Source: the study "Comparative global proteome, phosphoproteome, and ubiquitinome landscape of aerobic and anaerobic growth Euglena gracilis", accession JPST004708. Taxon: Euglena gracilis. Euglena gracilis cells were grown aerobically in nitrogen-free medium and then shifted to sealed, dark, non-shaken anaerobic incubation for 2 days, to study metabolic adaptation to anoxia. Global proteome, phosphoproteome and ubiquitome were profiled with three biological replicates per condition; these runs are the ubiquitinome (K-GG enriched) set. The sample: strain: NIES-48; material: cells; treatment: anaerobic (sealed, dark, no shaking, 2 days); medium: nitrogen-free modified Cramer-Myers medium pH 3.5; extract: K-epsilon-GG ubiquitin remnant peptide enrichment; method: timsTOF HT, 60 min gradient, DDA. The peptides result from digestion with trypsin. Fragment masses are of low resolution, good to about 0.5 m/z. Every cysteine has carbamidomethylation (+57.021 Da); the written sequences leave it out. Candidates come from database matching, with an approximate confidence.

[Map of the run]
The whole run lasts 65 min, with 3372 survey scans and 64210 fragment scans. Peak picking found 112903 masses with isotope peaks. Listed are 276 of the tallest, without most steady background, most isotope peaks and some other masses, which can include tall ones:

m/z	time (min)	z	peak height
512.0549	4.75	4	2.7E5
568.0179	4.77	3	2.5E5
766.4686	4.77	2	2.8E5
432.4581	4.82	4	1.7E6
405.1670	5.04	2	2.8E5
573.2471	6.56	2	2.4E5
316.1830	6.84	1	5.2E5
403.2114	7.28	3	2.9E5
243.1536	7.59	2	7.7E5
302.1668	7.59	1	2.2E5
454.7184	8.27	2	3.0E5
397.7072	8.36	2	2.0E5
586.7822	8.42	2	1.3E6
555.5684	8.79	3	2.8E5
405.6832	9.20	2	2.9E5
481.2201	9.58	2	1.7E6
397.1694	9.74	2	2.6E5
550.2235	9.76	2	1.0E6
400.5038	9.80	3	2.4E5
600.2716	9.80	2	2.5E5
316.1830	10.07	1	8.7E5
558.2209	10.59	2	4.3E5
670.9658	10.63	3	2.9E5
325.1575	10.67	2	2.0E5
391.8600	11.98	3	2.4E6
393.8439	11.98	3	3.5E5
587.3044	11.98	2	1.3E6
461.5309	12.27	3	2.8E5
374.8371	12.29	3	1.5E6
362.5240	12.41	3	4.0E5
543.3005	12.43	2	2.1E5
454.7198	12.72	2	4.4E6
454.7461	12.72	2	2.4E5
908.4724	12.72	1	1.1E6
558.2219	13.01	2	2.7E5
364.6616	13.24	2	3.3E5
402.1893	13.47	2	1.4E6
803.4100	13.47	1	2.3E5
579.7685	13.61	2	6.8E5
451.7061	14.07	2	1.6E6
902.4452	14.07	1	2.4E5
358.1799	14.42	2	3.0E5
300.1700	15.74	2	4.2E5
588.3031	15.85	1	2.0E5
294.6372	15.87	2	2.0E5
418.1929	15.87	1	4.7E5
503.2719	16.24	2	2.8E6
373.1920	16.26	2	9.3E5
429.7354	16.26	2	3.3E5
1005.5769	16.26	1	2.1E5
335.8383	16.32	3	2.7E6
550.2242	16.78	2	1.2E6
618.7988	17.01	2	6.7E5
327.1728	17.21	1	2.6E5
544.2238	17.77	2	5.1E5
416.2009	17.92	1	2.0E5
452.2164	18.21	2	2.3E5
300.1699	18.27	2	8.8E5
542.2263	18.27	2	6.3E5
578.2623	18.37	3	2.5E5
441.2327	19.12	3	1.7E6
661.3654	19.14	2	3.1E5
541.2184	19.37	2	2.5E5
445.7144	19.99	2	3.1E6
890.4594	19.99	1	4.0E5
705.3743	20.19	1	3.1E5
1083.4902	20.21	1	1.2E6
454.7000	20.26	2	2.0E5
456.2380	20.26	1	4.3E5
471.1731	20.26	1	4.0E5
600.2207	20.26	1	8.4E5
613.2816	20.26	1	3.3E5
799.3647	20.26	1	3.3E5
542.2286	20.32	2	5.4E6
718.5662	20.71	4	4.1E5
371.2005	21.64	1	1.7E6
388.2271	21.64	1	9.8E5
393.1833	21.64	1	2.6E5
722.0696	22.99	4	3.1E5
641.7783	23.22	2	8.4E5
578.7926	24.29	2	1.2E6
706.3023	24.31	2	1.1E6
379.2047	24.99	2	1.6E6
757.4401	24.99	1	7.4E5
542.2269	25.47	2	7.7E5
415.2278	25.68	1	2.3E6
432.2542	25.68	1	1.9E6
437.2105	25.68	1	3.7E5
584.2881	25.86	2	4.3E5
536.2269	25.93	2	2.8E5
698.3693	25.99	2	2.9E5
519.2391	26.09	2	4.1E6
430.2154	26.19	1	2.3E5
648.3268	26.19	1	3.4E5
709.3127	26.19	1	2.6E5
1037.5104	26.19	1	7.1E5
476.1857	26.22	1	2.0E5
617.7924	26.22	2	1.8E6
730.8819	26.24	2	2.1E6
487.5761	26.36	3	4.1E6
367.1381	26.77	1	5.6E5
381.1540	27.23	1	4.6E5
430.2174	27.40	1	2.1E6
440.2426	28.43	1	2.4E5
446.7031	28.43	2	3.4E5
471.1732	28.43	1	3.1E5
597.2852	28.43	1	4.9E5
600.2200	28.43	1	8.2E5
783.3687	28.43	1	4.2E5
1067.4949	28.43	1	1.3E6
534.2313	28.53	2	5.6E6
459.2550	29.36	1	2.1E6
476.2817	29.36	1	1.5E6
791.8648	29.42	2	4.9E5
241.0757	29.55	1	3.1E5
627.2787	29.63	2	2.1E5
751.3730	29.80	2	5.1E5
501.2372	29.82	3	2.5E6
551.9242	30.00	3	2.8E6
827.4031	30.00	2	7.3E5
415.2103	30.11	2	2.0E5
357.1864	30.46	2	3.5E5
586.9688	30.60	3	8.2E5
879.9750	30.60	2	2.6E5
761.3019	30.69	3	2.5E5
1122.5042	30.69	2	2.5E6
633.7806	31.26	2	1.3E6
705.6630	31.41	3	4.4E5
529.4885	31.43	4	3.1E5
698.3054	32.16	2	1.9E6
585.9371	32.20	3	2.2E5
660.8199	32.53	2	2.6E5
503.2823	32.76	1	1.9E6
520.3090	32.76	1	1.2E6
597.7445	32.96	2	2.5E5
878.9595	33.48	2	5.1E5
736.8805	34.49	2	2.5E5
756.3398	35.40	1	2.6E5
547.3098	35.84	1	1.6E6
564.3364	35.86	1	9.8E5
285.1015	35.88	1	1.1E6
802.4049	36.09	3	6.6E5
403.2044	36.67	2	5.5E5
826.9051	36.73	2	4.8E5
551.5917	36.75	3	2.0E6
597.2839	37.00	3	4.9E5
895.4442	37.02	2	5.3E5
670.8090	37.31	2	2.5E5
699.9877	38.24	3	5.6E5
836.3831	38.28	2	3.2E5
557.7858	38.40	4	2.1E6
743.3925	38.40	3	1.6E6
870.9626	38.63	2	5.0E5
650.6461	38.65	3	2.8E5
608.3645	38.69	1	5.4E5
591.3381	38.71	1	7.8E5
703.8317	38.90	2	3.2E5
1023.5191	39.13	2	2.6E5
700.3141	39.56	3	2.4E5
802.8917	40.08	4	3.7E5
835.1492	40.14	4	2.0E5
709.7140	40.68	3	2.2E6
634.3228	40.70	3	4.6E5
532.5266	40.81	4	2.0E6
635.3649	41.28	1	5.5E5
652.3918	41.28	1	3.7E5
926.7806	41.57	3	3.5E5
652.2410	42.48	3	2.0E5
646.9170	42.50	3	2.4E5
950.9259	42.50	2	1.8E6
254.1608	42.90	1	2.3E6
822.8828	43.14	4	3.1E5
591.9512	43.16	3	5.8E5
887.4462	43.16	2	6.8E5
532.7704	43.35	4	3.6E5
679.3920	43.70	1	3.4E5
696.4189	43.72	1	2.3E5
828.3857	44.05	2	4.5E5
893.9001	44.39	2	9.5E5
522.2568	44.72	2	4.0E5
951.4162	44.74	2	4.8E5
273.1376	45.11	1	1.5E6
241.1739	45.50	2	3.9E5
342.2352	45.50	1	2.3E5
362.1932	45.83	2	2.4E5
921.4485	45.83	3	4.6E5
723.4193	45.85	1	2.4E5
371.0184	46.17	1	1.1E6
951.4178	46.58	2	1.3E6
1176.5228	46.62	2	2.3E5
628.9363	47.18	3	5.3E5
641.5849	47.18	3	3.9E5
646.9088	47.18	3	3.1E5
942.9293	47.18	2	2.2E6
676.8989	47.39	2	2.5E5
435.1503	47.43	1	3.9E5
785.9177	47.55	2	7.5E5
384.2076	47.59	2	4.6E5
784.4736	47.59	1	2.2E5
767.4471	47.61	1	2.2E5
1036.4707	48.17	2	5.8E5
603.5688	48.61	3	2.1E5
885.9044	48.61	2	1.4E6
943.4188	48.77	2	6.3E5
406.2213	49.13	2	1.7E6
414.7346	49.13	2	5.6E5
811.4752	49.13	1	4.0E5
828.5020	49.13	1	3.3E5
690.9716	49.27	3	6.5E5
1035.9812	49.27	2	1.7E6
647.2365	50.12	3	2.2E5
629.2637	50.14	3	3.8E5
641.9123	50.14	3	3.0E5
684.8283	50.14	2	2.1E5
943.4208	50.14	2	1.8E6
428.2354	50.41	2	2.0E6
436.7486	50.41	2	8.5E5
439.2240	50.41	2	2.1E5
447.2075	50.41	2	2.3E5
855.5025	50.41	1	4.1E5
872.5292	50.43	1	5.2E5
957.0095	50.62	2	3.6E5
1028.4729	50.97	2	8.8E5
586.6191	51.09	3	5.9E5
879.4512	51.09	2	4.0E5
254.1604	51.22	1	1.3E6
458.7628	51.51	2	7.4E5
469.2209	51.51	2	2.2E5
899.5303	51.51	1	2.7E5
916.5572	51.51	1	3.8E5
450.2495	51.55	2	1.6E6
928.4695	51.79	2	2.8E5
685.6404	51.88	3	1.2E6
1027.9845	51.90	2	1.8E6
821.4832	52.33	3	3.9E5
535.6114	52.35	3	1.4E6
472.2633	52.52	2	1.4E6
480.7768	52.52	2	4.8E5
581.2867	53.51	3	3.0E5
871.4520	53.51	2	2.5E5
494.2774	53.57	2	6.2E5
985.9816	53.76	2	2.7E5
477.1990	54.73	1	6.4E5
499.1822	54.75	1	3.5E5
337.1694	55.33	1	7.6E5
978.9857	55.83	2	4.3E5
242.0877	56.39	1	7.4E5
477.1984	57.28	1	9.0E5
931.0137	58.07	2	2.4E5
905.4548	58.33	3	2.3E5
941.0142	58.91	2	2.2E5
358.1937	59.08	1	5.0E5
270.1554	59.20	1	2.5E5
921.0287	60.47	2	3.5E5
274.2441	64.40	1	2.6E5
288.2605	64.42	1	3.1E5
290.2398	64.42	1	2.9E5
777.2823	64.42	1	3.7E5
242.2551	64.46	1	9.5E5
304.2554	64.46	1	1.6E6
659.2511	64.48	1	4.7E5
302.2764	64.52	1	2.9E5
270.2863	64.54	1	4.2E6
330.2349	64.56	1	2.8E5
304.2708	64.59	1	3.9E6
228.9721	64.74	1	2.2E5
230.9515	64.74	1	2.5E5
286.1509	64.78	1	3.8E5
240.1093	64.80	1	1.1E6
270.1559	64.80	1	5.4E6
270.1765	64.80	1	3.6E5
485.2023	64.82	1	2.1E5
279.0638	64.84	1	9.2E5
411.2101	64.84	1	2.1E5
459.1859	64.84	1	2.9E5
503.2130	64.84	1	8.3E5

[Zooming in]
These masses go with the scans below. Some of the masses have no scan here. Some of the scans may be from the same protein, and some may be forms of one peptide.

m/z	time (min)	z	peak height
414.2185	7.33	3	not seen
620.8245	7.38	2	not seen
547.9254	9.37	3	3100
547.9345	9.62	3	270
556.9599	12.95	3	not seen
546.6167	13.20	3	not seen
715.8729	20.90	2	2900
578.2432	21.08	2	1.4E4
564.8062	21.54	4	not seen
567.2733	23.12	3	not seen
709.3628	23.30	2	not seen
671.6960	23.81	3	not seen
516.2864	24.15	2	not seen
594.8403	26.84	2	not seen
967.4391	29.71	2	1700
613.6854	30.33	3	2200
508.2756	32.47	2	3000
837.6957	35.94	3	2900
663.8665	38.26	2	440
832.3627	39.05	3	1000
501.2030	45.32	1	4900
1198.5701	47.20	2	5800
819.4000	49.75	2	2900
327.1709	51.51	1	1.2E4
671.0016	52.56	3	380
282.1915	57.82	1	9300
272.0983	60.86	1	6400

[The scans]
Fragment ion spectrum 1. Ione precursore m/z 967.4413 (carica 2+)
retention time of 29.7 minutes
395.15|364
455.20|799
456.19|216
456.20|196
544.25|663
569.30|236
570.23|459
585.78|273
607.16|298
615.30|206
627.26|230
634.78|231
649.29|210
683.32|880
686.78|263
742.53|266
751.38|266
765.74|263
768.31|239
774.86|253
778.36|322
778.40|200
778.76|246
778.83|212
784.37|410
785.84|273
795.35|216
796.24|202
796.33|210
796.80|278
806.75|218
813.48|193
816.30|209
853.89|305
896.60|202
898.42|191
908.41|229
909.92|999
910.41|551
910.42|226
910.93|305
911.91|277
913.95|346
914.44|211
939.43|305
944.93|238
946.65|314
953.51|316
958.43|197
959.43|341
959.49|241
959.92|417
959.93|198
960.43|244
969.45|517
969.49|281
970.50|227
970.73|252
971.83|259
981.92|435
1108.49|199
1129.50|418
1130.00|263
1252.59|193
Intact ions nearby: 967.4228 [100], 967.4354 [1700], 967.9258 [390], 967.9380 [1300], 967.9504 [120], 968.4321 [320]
Peak labels:
ion	m/z
b3	455.20
b3 13C	456.19
y4	544.25
b4	570.23
y5	615.30
b5	683.32
y6	778.36
b6	784.37
b7	898.42
y14²⁺	909.92
prec-H2O²⁺	958.43
prec-NH3²⁺	959.43
Best match: DPK(gg)DITNEEYASFYK (near certain)

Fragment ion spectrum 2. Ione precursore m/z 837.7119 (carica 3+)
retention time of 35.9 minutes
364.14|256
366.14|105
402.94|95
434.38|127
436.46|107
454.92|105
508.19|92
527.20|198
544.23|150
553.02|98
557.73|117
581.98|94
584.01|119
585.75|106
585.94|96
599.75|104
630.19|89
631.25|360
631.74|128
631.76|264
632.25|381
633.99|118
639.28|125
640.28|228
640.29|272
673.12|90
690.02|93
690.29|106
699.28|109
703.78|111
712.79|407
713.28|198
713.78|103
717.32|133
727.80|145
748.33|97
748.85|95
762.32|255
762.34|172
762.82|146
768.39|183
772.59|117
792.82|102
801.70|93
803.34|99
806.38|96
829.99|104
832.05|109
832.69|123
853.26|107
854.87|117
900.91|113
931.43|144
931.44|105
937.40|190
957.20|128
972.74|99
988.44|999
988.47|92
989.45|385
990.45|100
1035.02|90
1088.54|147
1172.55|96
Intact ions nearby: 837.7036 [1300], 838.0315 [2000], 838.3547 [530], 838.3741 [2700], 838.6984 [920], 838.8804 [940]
Peak labels:
ion	m/z
y3	364.14
y4	527.20
b10²⁺	557.73
b11²⁺	631.25
y5	640.29
y11²⁺	699.28
b12²⁺	712.79
y12²⁺	727.80
b13²⁺	762.32
b7	768.39
y13²⁺	792.82
y6	803.34
b15²⁺	854.87
y7	931.43
y8	988.44
Best match: VTHLM(ox)VACEGM(ox)YVGQYIYCGK (near certain)

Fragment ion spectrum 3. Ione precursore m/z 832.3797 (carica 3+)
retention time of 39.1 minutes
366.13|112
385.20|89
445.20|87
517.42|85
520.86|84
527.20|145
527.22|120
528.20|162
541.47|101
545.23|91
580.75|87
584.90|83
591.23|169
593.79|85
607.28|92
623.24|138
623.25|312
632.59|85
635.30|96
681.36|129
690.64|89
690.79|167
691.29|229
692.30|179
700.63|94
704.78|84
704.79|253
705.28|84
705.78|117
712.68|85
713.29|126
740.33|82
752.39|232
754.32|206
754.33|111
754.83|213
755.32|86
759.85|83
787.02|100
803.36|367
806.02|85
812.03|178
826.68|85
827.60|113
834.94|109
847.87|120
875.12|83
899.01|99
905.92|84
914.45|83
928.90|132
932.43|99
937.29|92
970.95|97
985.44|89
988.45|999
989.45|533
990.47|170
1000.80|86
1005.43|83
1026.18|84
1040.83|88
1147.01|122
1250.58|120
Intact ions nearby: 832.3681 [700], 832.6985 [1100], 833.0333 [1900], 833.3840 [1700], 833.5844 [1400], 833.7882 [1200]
Compared with scan 2, this peptide measures about 16.00 Da lighter. Shared peaks include that scan's y4, y6 and y8. Moved by the same mass, divided by the ion's charge: scan 2's b7 to 752.39, b11²⁺ to 623.25, b12²⁺ to 704.79.
Peak labels:
ion	m/z
y4	527.20
b11²⁺	623.25
b6	681.36
b12²⁺	704.79
b7	752.39
b13²⁺	754.83
y6	803.36
prec-H2O³⁺	826.68
b16²⁺	928.90
b17²⁺	985.44
y8	988.45
y8 13C	989.45
y10	1250.58
Best match: VTHLMVACEGM(ox)YVGQYIYCGK (very likely)

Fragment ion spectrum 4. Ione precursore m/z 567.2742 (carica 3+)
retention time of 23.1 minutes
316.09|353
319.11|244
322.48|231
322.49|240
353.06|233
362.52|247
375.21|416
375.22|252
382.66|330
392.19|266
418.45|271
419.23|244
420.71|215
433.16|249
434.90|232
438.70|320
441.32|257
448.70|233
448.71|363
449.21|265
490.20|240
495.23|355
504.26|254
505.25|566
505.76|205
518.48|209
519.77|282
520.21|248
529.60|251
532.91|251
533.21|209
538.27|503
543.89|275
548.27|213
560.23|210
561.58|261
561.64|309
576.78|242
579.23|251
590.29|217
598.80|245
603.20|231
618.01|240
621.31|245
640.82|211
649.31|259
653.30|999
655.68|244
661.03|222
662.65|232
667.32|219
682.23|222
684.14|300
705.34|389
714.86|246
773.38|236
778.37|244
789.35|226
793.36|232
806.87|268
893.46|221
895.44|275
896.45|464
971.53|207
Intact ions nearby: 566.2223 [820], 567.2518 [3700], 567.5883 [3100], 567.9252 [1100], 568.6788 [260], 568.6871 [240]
Peak labels:
ion	m/z
y3	375.21
b5	504.26
y7²⁺	505.25
y4	538.27
y8²⁺	548.27
prec-H2O³⁺	561.64
y9²⁺	598.80
y10²⁺	649.31
y5	653.30
y12²⁺	778.37
y13²⁺	806.87
y6	895.44
Best match: SGEETTSLK(gg)DYVTR (near certain)

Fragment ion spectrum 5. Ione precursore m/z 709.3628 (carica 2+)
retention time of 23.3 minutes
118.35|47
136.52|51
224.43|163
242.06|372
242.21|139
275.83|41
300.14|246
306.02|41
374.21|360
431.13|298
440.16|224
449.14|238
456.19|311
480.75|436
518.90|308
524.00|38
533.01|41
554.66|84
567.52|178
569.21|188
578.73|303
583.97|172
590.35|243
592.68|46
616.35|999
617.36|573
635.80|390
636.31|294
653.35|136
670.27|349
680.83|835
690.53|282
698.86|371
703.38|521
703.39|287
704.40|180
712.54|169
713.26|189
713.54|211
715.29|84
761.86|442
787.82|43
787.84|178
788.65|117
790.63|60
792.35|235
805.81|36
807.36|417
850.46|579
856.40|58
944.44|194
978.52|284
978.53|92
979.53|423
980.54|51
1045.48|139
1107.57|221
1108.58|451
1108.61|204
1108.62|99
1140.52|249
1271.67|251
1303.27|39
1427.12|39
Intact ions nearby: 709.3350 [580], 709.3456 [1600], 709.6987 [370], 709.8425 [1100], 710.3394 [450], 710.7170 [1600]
Peak labels:
ion	m/z
y2-H2O	242.21
y3	374.21
b3	440.16
y4	616.35
y9²⁺	635.80
y5	703.38
b5	715.29
y6	850.46
y7	978.52
y8	1107.57
b8-H2O	1140.52
b9	1271.67
Best match: FYEQFSK(gg)NLK (very likely) or FYEQFSKNLK(gg) (long shot)
The doubt is over which residue is modified.

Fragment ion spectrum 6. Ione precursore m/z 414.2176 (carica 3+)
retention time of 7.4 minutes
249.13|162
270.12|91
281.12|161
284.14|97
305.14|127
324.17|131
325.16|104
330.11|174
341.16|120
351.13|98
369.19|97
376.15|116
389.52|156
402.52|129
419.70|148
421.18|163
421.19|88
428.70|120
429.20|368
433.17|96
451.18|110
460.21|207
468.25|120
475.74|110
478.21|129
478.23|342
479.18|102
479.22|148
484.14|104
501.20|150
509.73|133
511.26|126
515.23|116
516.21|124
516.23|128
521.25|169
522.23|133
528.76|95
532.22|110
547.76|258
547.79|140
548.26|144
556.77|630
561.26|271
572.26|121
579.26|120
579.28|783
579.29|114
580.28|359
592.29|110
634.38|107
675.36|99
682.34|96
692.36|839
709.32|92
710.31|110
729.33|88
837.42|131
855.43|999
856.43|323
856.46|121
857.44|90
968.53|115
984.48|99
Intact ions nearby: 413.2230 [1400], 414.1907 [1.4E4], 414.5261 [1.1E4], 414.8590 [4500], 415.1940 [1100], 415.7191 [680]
Peak labels:
ion	m/z
y2	284.14
y3	341.16
y4-H2O	460.21
y4	478.23
b11²⁺ or y10-H2O²⁺	547.76
y10²⁺	556.77
y5-H2O	561.26
y5	579.28
y11²⁺	592.29
y6	692.36
y7	855.43
y7 13C	856.43
y8	968.53
Best match: GAGSIYITHGHK (near certain)

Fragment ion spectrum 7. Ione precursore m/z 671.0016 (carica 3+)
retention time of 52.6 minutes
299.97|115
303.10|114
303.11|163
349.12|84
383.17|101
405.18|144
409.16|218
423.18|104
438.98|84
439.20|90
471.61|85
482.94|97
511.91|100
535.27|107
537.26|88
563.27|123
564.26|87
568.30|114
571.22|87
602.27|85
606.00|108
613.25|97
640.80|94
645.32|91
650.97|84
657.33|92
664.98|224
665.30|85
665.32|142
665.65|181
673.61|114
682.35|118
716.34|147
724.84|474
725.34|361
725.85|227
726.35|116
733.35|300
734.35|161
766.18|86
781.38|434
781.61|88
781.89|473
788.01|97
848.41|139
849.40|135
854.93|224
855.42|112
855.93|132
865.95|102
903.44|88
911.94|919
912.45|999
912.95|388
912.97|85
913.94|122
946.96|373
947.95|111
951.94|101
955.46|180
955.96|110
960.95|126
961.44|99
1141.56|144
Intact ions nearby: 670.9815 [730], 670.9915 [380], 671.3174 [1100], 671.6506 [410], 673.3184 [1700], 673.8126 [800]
Peak labels:
ion	m/z
b3	303.11
y3	409.16
a5	535.27
y4	537.26
b5	563.27
y9²⁺	571.22
b6-H2O	602.27
prec-H2O³⁺	665.32
y12²⁺	724.84
y6 or b7	733.35
y13²⁺	781.89
y14²⁺	854.93
y15²⁺	912.45
y16²⁺	955.46
y9	1141.56
Best match: TSNFLGLHFFNPVQMMK (near certain)

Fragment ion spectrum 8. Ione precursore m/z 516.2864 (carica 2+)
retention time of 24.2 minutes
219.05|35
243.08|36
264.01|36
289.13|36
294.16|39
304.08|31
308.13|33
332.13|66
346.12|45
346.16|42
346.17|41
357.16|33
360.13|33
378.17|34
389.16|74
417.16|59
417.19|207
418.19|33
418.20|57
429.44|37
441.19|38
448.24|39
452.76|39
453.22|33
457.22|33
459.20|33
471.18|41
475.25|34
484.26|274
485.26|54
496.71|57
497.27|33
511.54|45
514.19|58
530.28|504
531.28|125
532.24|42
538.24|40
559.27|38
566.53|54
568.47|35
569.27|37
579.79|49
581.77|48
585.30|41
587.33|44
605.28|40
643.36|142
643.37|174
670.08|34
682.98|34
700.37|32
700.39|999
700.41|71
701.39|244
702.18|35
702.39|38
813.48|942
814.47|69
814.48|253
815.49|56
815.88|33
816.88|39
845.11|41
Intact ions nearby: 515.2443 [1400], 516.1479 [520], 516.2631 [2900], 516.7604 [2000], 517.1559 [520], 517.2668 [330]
Peak labels:
ion	m/z
b2	219.05
y3	289.13
a3	304.08
b3	332.13
y4	346.12
b4	389.16
y5	417.19
y5 13C	418.19
b5-H2O	484.26
b5-H2O 13C	485.26
y6	530.28
y6 13C	531.28
y7	643.37
y8	700.39
y9	813.48
y9 13C	814.47
Best match: AM(ox)IGLIAGGGR (near certain)

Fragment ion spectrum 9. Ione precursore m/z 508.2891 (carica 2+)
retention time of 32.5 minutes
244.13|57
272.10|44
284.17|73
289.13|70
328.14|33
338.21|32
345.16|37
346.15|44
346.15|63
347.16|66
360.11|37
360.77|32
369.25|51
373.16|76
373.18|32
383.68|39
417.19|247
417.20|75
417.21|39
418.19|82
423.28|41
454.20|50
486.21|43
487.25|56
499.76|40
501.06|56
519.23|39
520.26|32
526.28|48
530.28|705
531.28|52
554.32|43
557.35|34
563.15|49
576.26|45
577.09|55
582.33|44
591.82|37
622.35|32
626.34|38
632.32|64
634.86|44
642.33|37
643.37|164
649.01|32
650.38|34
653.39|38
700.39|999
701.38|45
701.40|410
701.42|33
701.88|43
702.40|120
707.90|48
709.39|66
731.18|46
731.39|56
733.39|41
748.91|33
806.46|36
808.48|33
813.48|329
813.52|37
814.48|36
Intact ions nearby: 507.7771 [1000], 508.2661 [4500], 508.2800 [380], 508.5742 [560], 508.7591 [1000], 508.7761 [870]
Compared with scan 8, this peptide measures about 15.99 Da lighter. Shared peaks include that scan's y3, y4, y5, y6, y7, y8 and y9. Moved by the same mass: that scan's b4 to 373.16.
Peak labels:
ion	m/z
y3-NH3	272.10
y3	289.13
y4-H2O	328.14
a4	345.16
y4	346.15
b4	373.16
y5	417.19
b5	486.21
y6	530.28
y6 13C	531.28
y7-NH3	626.34
y7	643.37
y8	700.39
y8 13C	701.38
b8-H2O	709.39
y9	813.48
Best match: AMIGLIAGGGR (near certain)

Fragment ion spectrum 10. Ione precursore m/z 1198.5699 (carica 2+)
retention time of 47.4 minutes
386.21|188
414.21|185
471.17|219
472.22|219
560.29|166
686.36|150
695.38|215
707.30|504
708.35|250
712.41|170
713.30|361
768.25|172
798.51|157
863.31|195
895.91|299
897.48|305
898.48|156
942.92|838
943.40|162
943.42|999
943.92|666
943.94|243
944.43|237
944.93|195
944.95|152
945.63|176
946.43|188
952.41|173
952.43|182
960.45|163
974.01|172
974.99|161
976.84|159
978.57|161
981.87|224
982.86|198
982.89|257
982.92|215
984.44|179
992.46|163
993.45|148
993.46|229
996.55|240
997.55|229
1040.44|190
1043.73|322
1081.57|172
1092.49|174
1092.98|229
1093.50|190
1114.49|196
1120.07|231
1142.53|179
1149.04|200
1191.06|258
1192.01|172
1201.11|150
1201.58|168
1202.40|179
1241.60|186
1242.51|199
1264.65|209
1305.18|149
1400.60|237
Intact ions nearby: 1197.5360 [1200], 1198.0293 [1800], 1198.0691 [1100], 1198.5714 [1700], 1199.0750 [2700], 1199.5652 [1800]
Peak labels:
ion	m/z
a4	386.21
b4	414.21
y6	707.30
y6 13C	708.35
b8	897.48
b8 13C	898.48
y16²⁺	943.42
b9-H2O	978.57
b9	996.55
y19²⁺	1092.49
y10	1242.51
y12	1400.60
Best match: IVNSPCILVTGEYGWSANMER (very likely)

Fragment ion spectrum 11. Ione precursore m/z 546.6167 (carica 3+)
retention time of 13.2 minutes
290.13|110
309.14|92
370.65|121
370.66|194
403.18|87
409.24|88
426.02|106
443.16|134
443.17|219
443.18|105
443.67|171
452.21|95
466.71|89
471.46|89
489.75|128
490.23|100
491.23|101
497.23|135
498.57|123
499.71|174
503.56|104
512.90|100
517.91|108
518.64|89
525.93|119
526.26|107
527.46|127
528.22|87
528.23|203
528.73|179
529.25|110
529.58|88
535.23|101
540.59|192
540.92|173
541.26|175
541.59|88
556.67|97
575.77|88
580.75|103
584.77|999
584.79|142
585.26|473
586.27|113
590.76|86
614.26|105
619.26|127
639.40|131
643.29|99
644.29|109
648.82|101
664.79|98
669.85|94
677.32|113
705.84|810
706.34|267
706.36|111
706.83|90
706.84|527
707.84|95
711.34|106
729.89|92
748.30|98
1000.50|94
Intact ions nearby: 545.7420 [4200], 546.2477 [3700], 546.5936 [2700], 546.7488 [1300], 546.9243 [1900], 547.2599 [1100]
Peak labels:
ion	m/z
y7²⁺	443.17
y8²⁺	499.71
y9²⁺	528.23
prec-H2O³⁺	540.92
y10²⁺	584.77
y5	619.26
y11²⁺	705.84
y6	748.30
Best match: NLK(gg)LGIHEDSQNR (near certain)

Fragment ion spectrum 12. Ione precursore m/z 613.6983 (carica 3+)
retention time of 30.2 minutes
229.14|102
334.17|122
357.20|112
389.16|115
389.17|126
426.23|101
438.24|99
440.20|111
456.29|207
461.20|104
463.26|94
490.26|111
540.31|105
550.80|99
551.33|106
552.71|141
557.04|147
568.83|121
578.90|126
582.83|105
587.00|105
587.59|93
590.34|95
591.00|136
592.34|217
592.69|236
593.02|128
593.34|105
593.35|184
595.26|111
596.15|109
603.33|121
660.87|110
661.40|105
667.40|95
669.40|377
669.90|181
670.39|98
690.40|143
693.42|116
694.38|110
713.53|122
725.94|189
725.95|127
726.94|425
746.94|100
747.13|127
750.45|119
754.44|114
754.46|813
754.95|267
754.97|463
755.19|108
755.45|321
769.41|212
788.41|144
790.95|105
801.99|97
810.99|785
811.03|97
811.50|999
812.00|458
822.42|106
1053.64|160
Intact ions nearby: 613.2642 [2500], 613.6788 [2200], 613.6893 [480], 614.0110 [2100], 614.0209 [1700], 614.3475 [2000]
Peak labels:
ion	m/z
b4	389.17
y4	456.29
y13²⁺	669.40
y6	713.53
y14²⁺	725.94
y15²⁺	754.46
y16²⁺	811.50
Best match: AM(ox)IGLIAGGGRIEKPVLK (very likely)

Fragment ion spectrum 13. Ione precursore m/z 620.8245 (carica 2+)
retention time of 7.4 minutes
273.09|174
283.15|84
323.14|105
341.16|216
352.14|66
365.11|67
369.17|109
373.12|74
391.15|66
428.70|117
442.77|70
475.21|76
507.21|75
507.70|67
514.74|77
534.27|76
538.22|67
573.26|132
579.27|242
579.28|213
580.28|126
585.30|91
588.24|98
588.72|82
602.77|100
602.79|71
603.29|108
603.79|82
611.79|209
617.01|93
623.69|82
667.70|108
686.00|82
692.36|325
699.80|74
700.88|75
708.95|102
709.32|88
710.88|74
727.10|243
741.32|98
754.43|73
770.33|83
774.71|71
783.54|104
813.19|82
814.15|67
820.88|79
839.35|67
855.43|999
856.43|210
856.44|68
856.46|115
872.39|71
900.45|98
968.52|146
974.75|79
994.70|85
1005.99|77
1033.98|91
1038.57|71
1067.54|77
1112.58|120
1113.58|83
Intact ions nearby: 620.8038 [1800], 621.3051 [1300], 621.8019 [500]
Same neutral mass as scan 6, in a different charge state and at about the same time. The peaks in common include scan 6's y3, y5, y6, y7 and y8.
Peak labels:
ion	m/z
b4	273.09
y3-H2O	323.14
y3	341.16
y5	579.27
prec-H2O²⁺	611.79
y6	692.36
y7	855.43
y7 13C	856.43
a9	872.39
b9	900.45
y8	968.52
y9-NH3	1038.57
y10	1112.58
y10 13C	1113.58
Best match: GAGSIYITHGHK (near certain)

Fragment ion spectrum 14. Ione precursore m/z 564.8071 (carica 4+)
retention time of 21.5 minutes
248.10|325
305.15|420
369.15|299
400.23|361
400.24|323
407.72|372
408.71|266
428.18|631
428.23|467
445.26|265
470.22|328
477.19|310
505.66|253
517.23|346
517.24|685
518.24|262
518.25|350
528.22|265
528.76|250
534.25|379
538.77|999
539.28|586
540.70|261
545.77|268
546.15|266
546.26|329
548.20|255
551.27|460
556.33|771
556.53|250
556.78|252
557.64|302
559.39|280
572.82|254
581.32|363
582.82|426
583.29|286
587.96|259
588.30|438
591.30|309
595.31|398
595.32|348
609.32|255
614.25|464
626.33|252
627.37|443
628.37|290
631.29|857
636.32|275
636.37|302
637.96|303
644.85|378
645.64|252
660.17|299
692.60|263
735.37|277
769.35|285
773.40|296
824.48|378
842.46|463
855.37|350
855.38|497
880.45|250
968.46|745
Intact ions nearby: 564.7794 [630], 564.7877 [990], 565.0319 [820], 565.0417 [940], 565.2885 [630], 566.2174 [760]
Peak labels:
ion	m/z
y3	305.15
b4	428.23
y5	517.24
y5 13C	518.24
b11²⁺	538.77
b5	556.33
y11²⁺	591.30
b12²⁺	595.31
b6-H2O	609.32
y12²⁺	626.33
b6	627.37
y6	631.29
b13-NH3²⁺ or b13-H2O²⁺	636.32
b13²⁺	644.85
b14-H2O²⁺	692.60
b9-H2O	824.48
b9	842.46
y8	855.38
y9	968.46
Best match: SRLAKASGAYAIVISHNPDTGK (near certain)

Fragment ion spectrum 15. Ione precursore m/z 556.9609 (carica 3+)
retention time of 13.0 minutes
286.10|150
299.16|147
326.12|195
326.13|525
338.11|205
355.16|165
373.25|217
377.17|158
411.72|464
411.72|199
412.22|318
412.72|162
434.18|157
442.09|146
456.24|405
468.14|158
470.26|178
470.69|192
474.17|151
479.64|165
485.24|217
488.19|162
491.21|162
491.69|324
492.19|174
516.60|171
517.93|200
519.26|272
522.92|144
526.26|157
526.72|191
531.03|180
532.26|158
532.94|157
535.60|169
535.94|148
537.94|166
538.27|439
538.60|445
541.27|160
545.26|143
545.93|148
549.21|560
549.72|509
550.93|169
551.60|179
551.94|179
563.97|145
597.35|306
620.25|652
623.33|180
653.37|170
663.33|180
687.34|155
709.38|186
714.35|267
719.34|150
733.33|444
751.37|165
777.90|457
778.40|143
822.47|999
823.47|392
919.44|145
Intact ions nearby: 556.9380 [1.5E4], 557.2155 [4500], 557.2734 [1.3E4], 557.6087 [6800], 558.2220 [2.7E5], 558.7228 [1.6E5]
Peak labels:
ion	m/z
b2-H2O	326.13
y3	373.25
y7²⁺	411.72
b3-NH3	474.17
b3	491.21
y5	597.35
b4	620.25
y11²⁺	663.33
y12²⁺	714.35
b5	733.33
y7	822.47
y7 13C	823.47
Best match: K(gg)TM(ox)ELNPQHSIIK (near certain)

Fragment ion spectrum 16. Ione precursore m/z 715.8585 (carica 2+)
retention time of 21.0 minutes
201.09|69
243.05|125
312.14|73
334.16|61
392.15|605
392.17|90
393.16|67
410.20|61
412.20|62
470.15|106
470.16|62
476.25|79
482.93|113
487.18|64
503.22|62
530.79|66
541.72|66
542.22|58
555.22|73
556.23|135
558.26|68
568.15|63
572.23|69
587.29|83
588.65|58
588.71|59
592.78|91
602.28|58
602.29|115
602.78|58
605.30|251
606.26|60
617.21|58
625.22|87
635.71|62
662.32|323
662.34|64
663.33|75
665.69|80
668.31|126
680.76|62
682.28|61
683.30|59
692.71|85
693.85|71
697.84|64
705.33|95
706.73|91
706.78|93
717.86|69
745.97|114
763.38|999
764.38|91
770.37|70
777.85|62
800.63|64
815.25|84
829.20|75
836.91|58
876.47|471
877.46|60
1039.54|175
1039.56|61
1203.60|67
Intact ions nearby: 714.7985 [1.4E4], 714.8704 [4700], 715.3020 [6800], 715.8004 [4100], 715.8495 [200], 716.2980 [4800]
Peak labels:
ion	m/z
a2	201.09
b3	392.15
y3	476.25
b4	555.22
y4-H2O	587.29
y9-H2O²⁺	592.78
y9²⁺	602.29
y4	605.30
y4 13C	606.26
y5	662.32
b5	668.31
prec-H2O²⁺	706.78
y6	763.38
y6 13C	764.38
y7	876.47
y7 13C	877.46
y8	1039.54
Best match: DIYYITGESK(gg)K (very likely) or DIYYITGESKK(gg) (long shot)
The doubt is over which residue is modified.

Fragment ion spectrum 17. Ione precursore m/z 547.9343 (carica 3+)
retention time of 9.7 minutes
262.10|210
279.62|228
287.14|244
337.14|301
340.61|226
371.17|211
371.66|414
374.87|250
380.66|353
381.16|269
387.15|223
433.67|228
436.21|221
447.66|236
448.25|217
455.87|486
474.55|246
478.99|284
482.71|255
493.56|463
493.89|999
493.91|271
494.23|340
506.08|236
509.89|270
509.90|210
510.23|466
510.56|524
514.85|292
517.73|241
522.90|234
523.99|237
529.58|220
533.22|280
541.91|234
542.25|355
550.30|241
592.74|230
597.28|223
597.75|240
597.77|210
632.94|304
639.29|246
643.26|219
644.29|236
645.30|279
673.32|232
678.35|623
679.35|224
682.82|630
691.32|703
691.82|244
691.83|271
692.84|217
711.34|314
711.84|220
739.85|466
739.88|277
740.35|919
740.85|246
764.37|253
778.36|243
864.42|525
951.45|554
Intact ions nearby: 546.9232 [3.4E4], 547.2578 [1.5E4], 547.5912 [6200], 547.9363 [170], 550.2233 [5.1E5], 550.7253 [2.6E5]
Peak labels:
ion	m/z
y4	448.25
b8²⁺	482.71
y13³⁺	493.89
prec-H2O³⁺	542.25
y10²⁺	597.28
b5-H2O	673.32
y6	678.35
y6 13C	679.35
b5 or y12²⁺	691.32
y13²⁺	740.35
b6	778.36
y8	864.42
y9	951.45
Best match: YPSTK(gg)SGEETTSLK (near certain)

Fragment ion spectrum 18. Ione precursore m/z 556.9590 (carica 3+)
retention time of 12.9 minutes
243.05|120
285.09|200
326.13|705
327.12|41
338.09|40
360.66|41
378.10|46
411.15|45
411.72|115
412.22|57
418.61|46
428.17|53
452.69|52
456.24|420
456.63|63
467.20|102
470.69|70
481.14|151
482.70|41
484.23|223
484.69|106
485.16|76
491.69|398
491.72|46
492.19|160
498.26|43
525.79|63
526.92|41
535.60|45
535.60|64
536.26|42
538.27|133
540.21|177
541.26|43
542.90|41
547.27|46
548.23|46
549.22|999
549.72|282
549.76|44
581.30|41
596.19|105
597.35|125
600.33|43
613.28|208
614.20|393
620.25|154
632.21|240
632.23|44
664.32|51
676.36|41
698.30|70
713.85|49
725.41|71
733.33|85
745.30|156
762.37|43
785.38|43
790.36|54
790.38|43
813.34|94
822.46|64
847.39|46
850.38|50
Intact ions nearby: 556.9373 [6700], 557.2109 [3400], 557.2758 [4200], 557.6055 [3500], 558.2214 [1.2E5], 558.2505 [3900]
Same precursor as scan 15 and at about the same time. Recurring here: scan 15's b4, b5, y5, y7, y7²⁺ and y12²⁺.
Peak labels:
ion	m/z
b2-H2O	326.13
y7²⁺	411.72
b9-H2O²⁺	596.19
y5	597.35
b4	620.25
y12²⁺	713.85
y6	725.41
b5	733.33
y7	822.46
b6	847.39
Best match: K(gg)TM(ox)ELNPQHSIIK (very likely)

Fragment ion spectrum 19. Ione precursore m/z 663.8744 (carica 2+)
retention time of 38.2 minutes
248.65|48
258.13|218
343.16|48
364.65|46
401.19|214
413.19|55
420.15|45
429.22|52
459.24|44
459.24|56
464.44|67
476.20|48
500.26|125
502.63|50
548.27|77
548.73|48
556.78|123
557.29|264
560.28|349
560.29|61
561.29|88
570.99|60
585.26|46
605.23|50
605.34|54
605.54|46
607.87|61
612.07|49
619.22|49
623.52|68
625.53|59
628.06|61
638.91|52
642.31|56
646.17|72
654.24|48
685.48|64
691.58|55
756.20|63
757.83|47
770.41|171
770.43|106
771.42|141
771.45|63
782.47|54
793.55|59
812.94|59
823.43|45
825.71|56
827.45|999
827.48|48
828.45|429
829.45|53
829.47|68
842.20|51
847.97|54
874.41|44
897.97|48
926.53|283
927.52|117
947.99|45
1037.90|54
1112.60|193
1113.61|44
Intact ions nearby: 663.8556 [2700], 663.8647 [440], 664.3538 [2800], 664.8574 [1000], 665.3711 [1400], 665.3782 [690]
Peak labels:
ion	m/z
b3	401.19
b4	500.26
y11²⁺	556.78
b5	557.29
y6	560.28
y8	770.41
y9	827.45
y10	926.53
y10 13C	927.52
y11	1112.60
y11 13C	1113.61
Best match: TIWVGPLPGGTTK (near certain)

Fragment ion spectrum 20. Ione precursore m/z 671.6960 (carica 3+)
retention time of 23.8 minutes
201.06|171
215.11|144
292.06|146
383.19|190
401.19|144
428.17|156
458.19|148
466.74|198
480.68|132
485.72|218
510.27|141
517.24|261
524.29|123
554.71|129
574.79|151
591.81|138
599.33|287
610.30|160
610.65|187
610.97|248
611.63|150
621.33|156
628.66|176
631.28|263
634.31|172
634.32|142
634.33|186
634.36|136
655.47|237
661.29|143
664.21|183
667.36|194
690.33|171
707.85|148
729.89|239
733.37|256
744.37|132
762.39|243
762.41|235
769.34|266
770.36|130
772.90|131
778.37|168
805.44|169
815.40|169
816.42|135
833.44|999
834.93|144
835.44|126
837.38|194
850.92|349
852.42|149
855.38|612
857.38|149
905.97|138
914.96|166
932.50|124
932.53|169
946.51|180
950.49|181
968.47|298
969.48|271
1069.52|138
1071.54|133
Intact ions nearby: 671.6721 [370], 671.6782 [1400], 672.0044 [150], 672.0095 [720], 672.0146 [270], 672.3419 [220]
Against scan 14, the neutral mass is about 243.13 Da lighter. Recurring here: scan 14's y5, y6, y8 and y9. Shifted by that mass: that scan's b9 to 599.33 (b7 here).
Peak labels:
ion	m/z
y8²⁺	428.17
b6-H2O	510.27
y5	517.24
b7	599.33
y6	631.28
y13²⁺	707.85
b8-H2O	744.37
b8	762.39
a9	805.44
y16²⁺ or b9-H2O	815.40
b9	833.44
y8-H2O	837.38
y17²⁺	850.92
y8	855.38
b18²⁺ or y18-H2O²⁺	905.97
y18²⁺	914.96
b10	946.51
y19²⁺ or y9-H2O	950.49
y9	968.47
Best match: LAKASGAYAIVISHNPDTGK (near certain)

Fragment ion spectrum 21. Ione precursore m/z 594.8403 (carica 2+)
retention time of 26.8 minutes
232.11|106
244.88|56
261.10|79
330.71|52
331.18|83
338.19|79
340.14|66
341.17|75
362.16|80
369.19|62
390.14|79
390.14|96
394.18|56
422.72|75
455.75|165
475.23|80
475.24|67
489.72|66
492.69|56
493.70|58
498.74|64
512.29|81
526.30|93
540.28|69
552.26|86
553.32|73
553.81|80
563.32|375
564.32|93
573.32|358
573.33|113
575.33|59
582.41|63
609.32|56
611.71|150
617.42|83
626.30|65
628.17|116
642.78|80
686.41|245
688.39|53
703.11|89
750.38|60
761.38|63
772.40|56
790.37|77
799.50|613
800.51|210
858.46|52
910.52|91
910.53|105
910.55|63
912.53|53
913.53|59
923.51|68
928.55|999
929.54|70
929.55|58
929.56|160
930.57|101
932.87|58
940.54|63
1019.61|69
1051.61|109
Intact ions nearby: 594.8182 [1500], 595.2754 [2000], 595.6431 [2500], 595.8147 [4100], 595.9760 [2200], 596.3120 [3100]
Peak labels:
ion	m/z
y2	232.11
b2	261.10
y3	331.18
a3	362.16
b3	390.14
y7-H2O²⁺	455.75
a4	475.23
y8-H2O²⁺	512.29
y4	573.32
y5	686.41
y6	799.50
y6 13C	800.51
b6	858.46
y7-H2O	910.53
y7	928.55
b7-NH3	940.54
Best match: M(ox)IELLK(gg)VGR (near certain)

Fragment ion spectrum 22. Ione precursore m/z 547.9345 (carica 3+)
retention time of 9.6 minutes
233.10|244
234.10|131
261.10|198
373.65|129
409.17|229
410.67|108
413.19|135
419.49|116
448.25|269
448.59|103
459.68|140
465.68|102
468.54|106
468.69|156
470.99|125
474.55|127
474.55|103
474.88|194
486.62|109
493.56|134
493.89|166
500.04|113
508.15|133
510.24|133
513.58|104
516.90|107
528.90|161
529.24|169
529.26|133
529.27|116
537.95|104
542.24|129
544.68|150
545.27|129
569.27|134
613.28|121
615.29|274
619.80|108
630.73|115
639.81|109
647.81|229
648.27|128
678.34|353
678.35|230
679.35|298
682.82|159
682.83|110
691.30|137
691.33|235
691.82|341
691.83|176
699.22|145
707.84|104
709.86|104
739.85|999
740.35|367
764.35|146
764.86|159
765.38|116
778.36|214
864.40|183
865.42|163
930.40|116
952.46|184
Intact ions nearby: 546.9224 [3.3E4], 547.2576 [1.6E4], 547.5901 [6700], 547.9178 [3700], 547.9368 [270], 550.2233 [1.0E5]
Same precursor as scan 17 and at about the same time. The peaks in common include that scan's b6, y4, y6, y8 and y13²⁺.
Peak labels:
ion	m/z
a2	233.10
b2	261.10
y4	448.25
prec-H2O³⁺	542.24
y11²⁺	647.81
y6	678.34
b5 or y12²⁺	691.30
y13²⁺	739.85
b6	778.36
y8	864.40
Best match: YPSTK(gg)SGEETTSLK (near certain)

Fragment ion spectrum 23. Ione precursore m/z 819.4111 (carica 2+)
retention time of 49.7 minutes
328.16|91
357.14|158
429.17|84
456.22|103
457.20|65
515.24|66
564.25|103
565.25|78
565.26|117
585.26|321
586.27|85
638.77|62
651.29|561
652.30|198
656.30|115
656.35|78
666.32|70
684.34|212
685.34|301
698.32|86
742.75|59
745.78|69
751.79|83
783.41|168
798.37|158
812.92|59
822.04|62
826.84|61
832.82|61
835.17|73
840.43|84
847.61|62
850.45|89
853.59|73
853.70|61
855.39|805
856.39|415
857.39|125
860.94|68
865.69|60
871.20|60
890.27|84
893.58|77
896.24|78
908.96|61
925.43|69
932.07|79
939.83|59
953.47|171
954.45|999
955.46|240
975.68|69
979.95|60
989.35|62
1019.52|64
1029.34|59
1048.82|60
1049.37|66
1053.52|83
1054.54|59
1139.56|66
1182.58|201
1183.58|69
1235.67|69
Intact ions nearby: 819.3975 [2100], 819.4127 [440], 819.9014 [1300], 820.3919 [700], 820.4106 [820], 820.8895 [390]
Peak labels:
ion	m/z
b3	328.16
b4	456.22
y4	564.25
b5	585.26
b5 13C	586.27
y5	651.29
y5 13C	652.30
a6	656.30
b6-H2O	666.32
b6	684.34
b7	783.41
y6	798.37
b8	840.43
y7	855.39
y7 13C	856.39
y8	954.45
y8 13C	955.46
y9	1053.52
y9 13C	1054.54
y10	1182.58
y10 13C	1183.58
Best match: DLVQEVVGFSPYER (near certain)

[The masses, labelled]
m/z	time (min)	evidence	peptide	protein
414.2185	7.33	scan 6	GAGSIYITHGHK	60S large subunit ribosomal protein uL2 (A0A7L5NWP8)
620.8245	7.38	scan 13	GAGSIYITHGHK	60S large subunit ribosomal protein uL2 (A0A7L5NWP8)
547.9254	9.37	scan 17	YPSTK(gg)SGEETTSLK	Heat shock protein 90 (Q6WGI6)
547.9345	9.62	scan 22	YPSTK(gg)SGEETTSLK	Heat shock protein 90 (Q6WGI6)
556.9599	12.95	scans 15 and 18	K(gg)TM(ox)ELNPQHSIIK	Heat shock protein 90 (Q6WGI6)
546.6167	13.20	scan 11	NLK(gg)LGIHEDSQNR	Heat shock protein 90 (Q6WGI6)
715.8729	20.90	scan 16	DIYYITGESK(gg)K (site uncertain)	Heat shock protein 90 (Q6WGI6)
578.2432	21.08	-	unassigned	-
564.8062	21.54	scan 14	SRLAKASGAYAIVISHNPDTGK	60S large subunit ribosomal protein uL2 (A0A7L5NWP8)
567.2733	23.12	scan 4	SGEETTSLK(gg)DYVTR	Heat shock protein 90 (Q6WGI6)
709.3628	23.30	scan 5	FYEQFSK(gg)NLK (site uncertain)	Heat shock protein 90 (Q6WGI6)
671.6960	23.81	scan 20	LAKASGAYAIVISHNPDTGK	60S large subunit ribosomal protein uL2 (A0A7L5NWP8)
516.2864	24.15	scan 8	AM(ox)IGLIAGGGR	60S large subunit ribosomal protein uL2 (A0A7L5NWP8)
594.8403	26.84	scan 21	M(ox)IELLK(gg)VGR	60S ribosomal protein L36 (A0A7L5NWL4)
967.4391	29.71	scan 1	DPK(gg)DITNEEYASFYK	Heat shock protein 90 (Q6WGI6)
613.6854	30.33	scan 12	AM(ox)IGLIAGGGRIEKPVLK	60S large subunit ribosomal protein uL2 (A0A7L5NWP8)
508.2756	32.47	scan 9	AMIGLIAGGGR	60S large subunit ribosomal protein uL2 (A0A7L5NWP8)
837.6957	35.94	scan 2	VTHLM(ox)VACEGM(ox)YVGQYIYCGK	60S large subunit ribosomal protein uL2 (A0A7L5NWP8)
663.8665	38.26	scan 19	TIWVGPLPGGTTK	40S small subunit ribosomal protein Eug1 (A0A7L5NZU5)
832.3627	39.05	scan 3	VTHLMVACEGM(ox)YVGQYIYCGK	60S large subunit ribosomal protein uL2 (A0A7L5NWP8)
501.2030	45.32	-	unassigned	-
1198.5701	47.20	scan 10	IVNSPCILVTGEYGWSANMER	Heat shock protein 90 (Q6WGI6)
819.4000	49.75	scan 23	DLVQEVVGFSPYER	60S ribosomal protein L36 (A0A7L5NWL4)
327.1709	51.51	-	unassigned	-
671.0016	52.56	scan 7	TSNFLGLHFFNPVQMMK	3-hydroxyacyl-CoA dehydrogenase (Q84T13)
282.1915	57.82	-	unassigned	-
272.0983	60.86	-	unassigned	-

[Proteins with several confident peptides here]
- Scans 1, 4, 5, 10, 11, 15, 16, 17, 18 and 22: 8 peptides of Heat shock protein 90 (Q6WGI6, Euglena gracilis). These scans cover residues 248-262, 385-404, 413-431, 438-448, 540-560 and 580-592 of its 638 residues.
- Scans 2, 3, 6, 8, 9, 12, 13, 14 and 20: 6 peptides of 60S large subunit ribosomal protein uL2 (A0A7L5NWP8, Euglena gracilis). These scans cover residues 11-22, 72-92, 124-145 and 164-181 of its 264 residues.
- Scans 21 and 23: 2 peptides of 60S ribosomal protein L36 (A0A7L5NWL4, Euglena gracilis). These scans cover residues 43-56 and 58-66 of its 106 residues.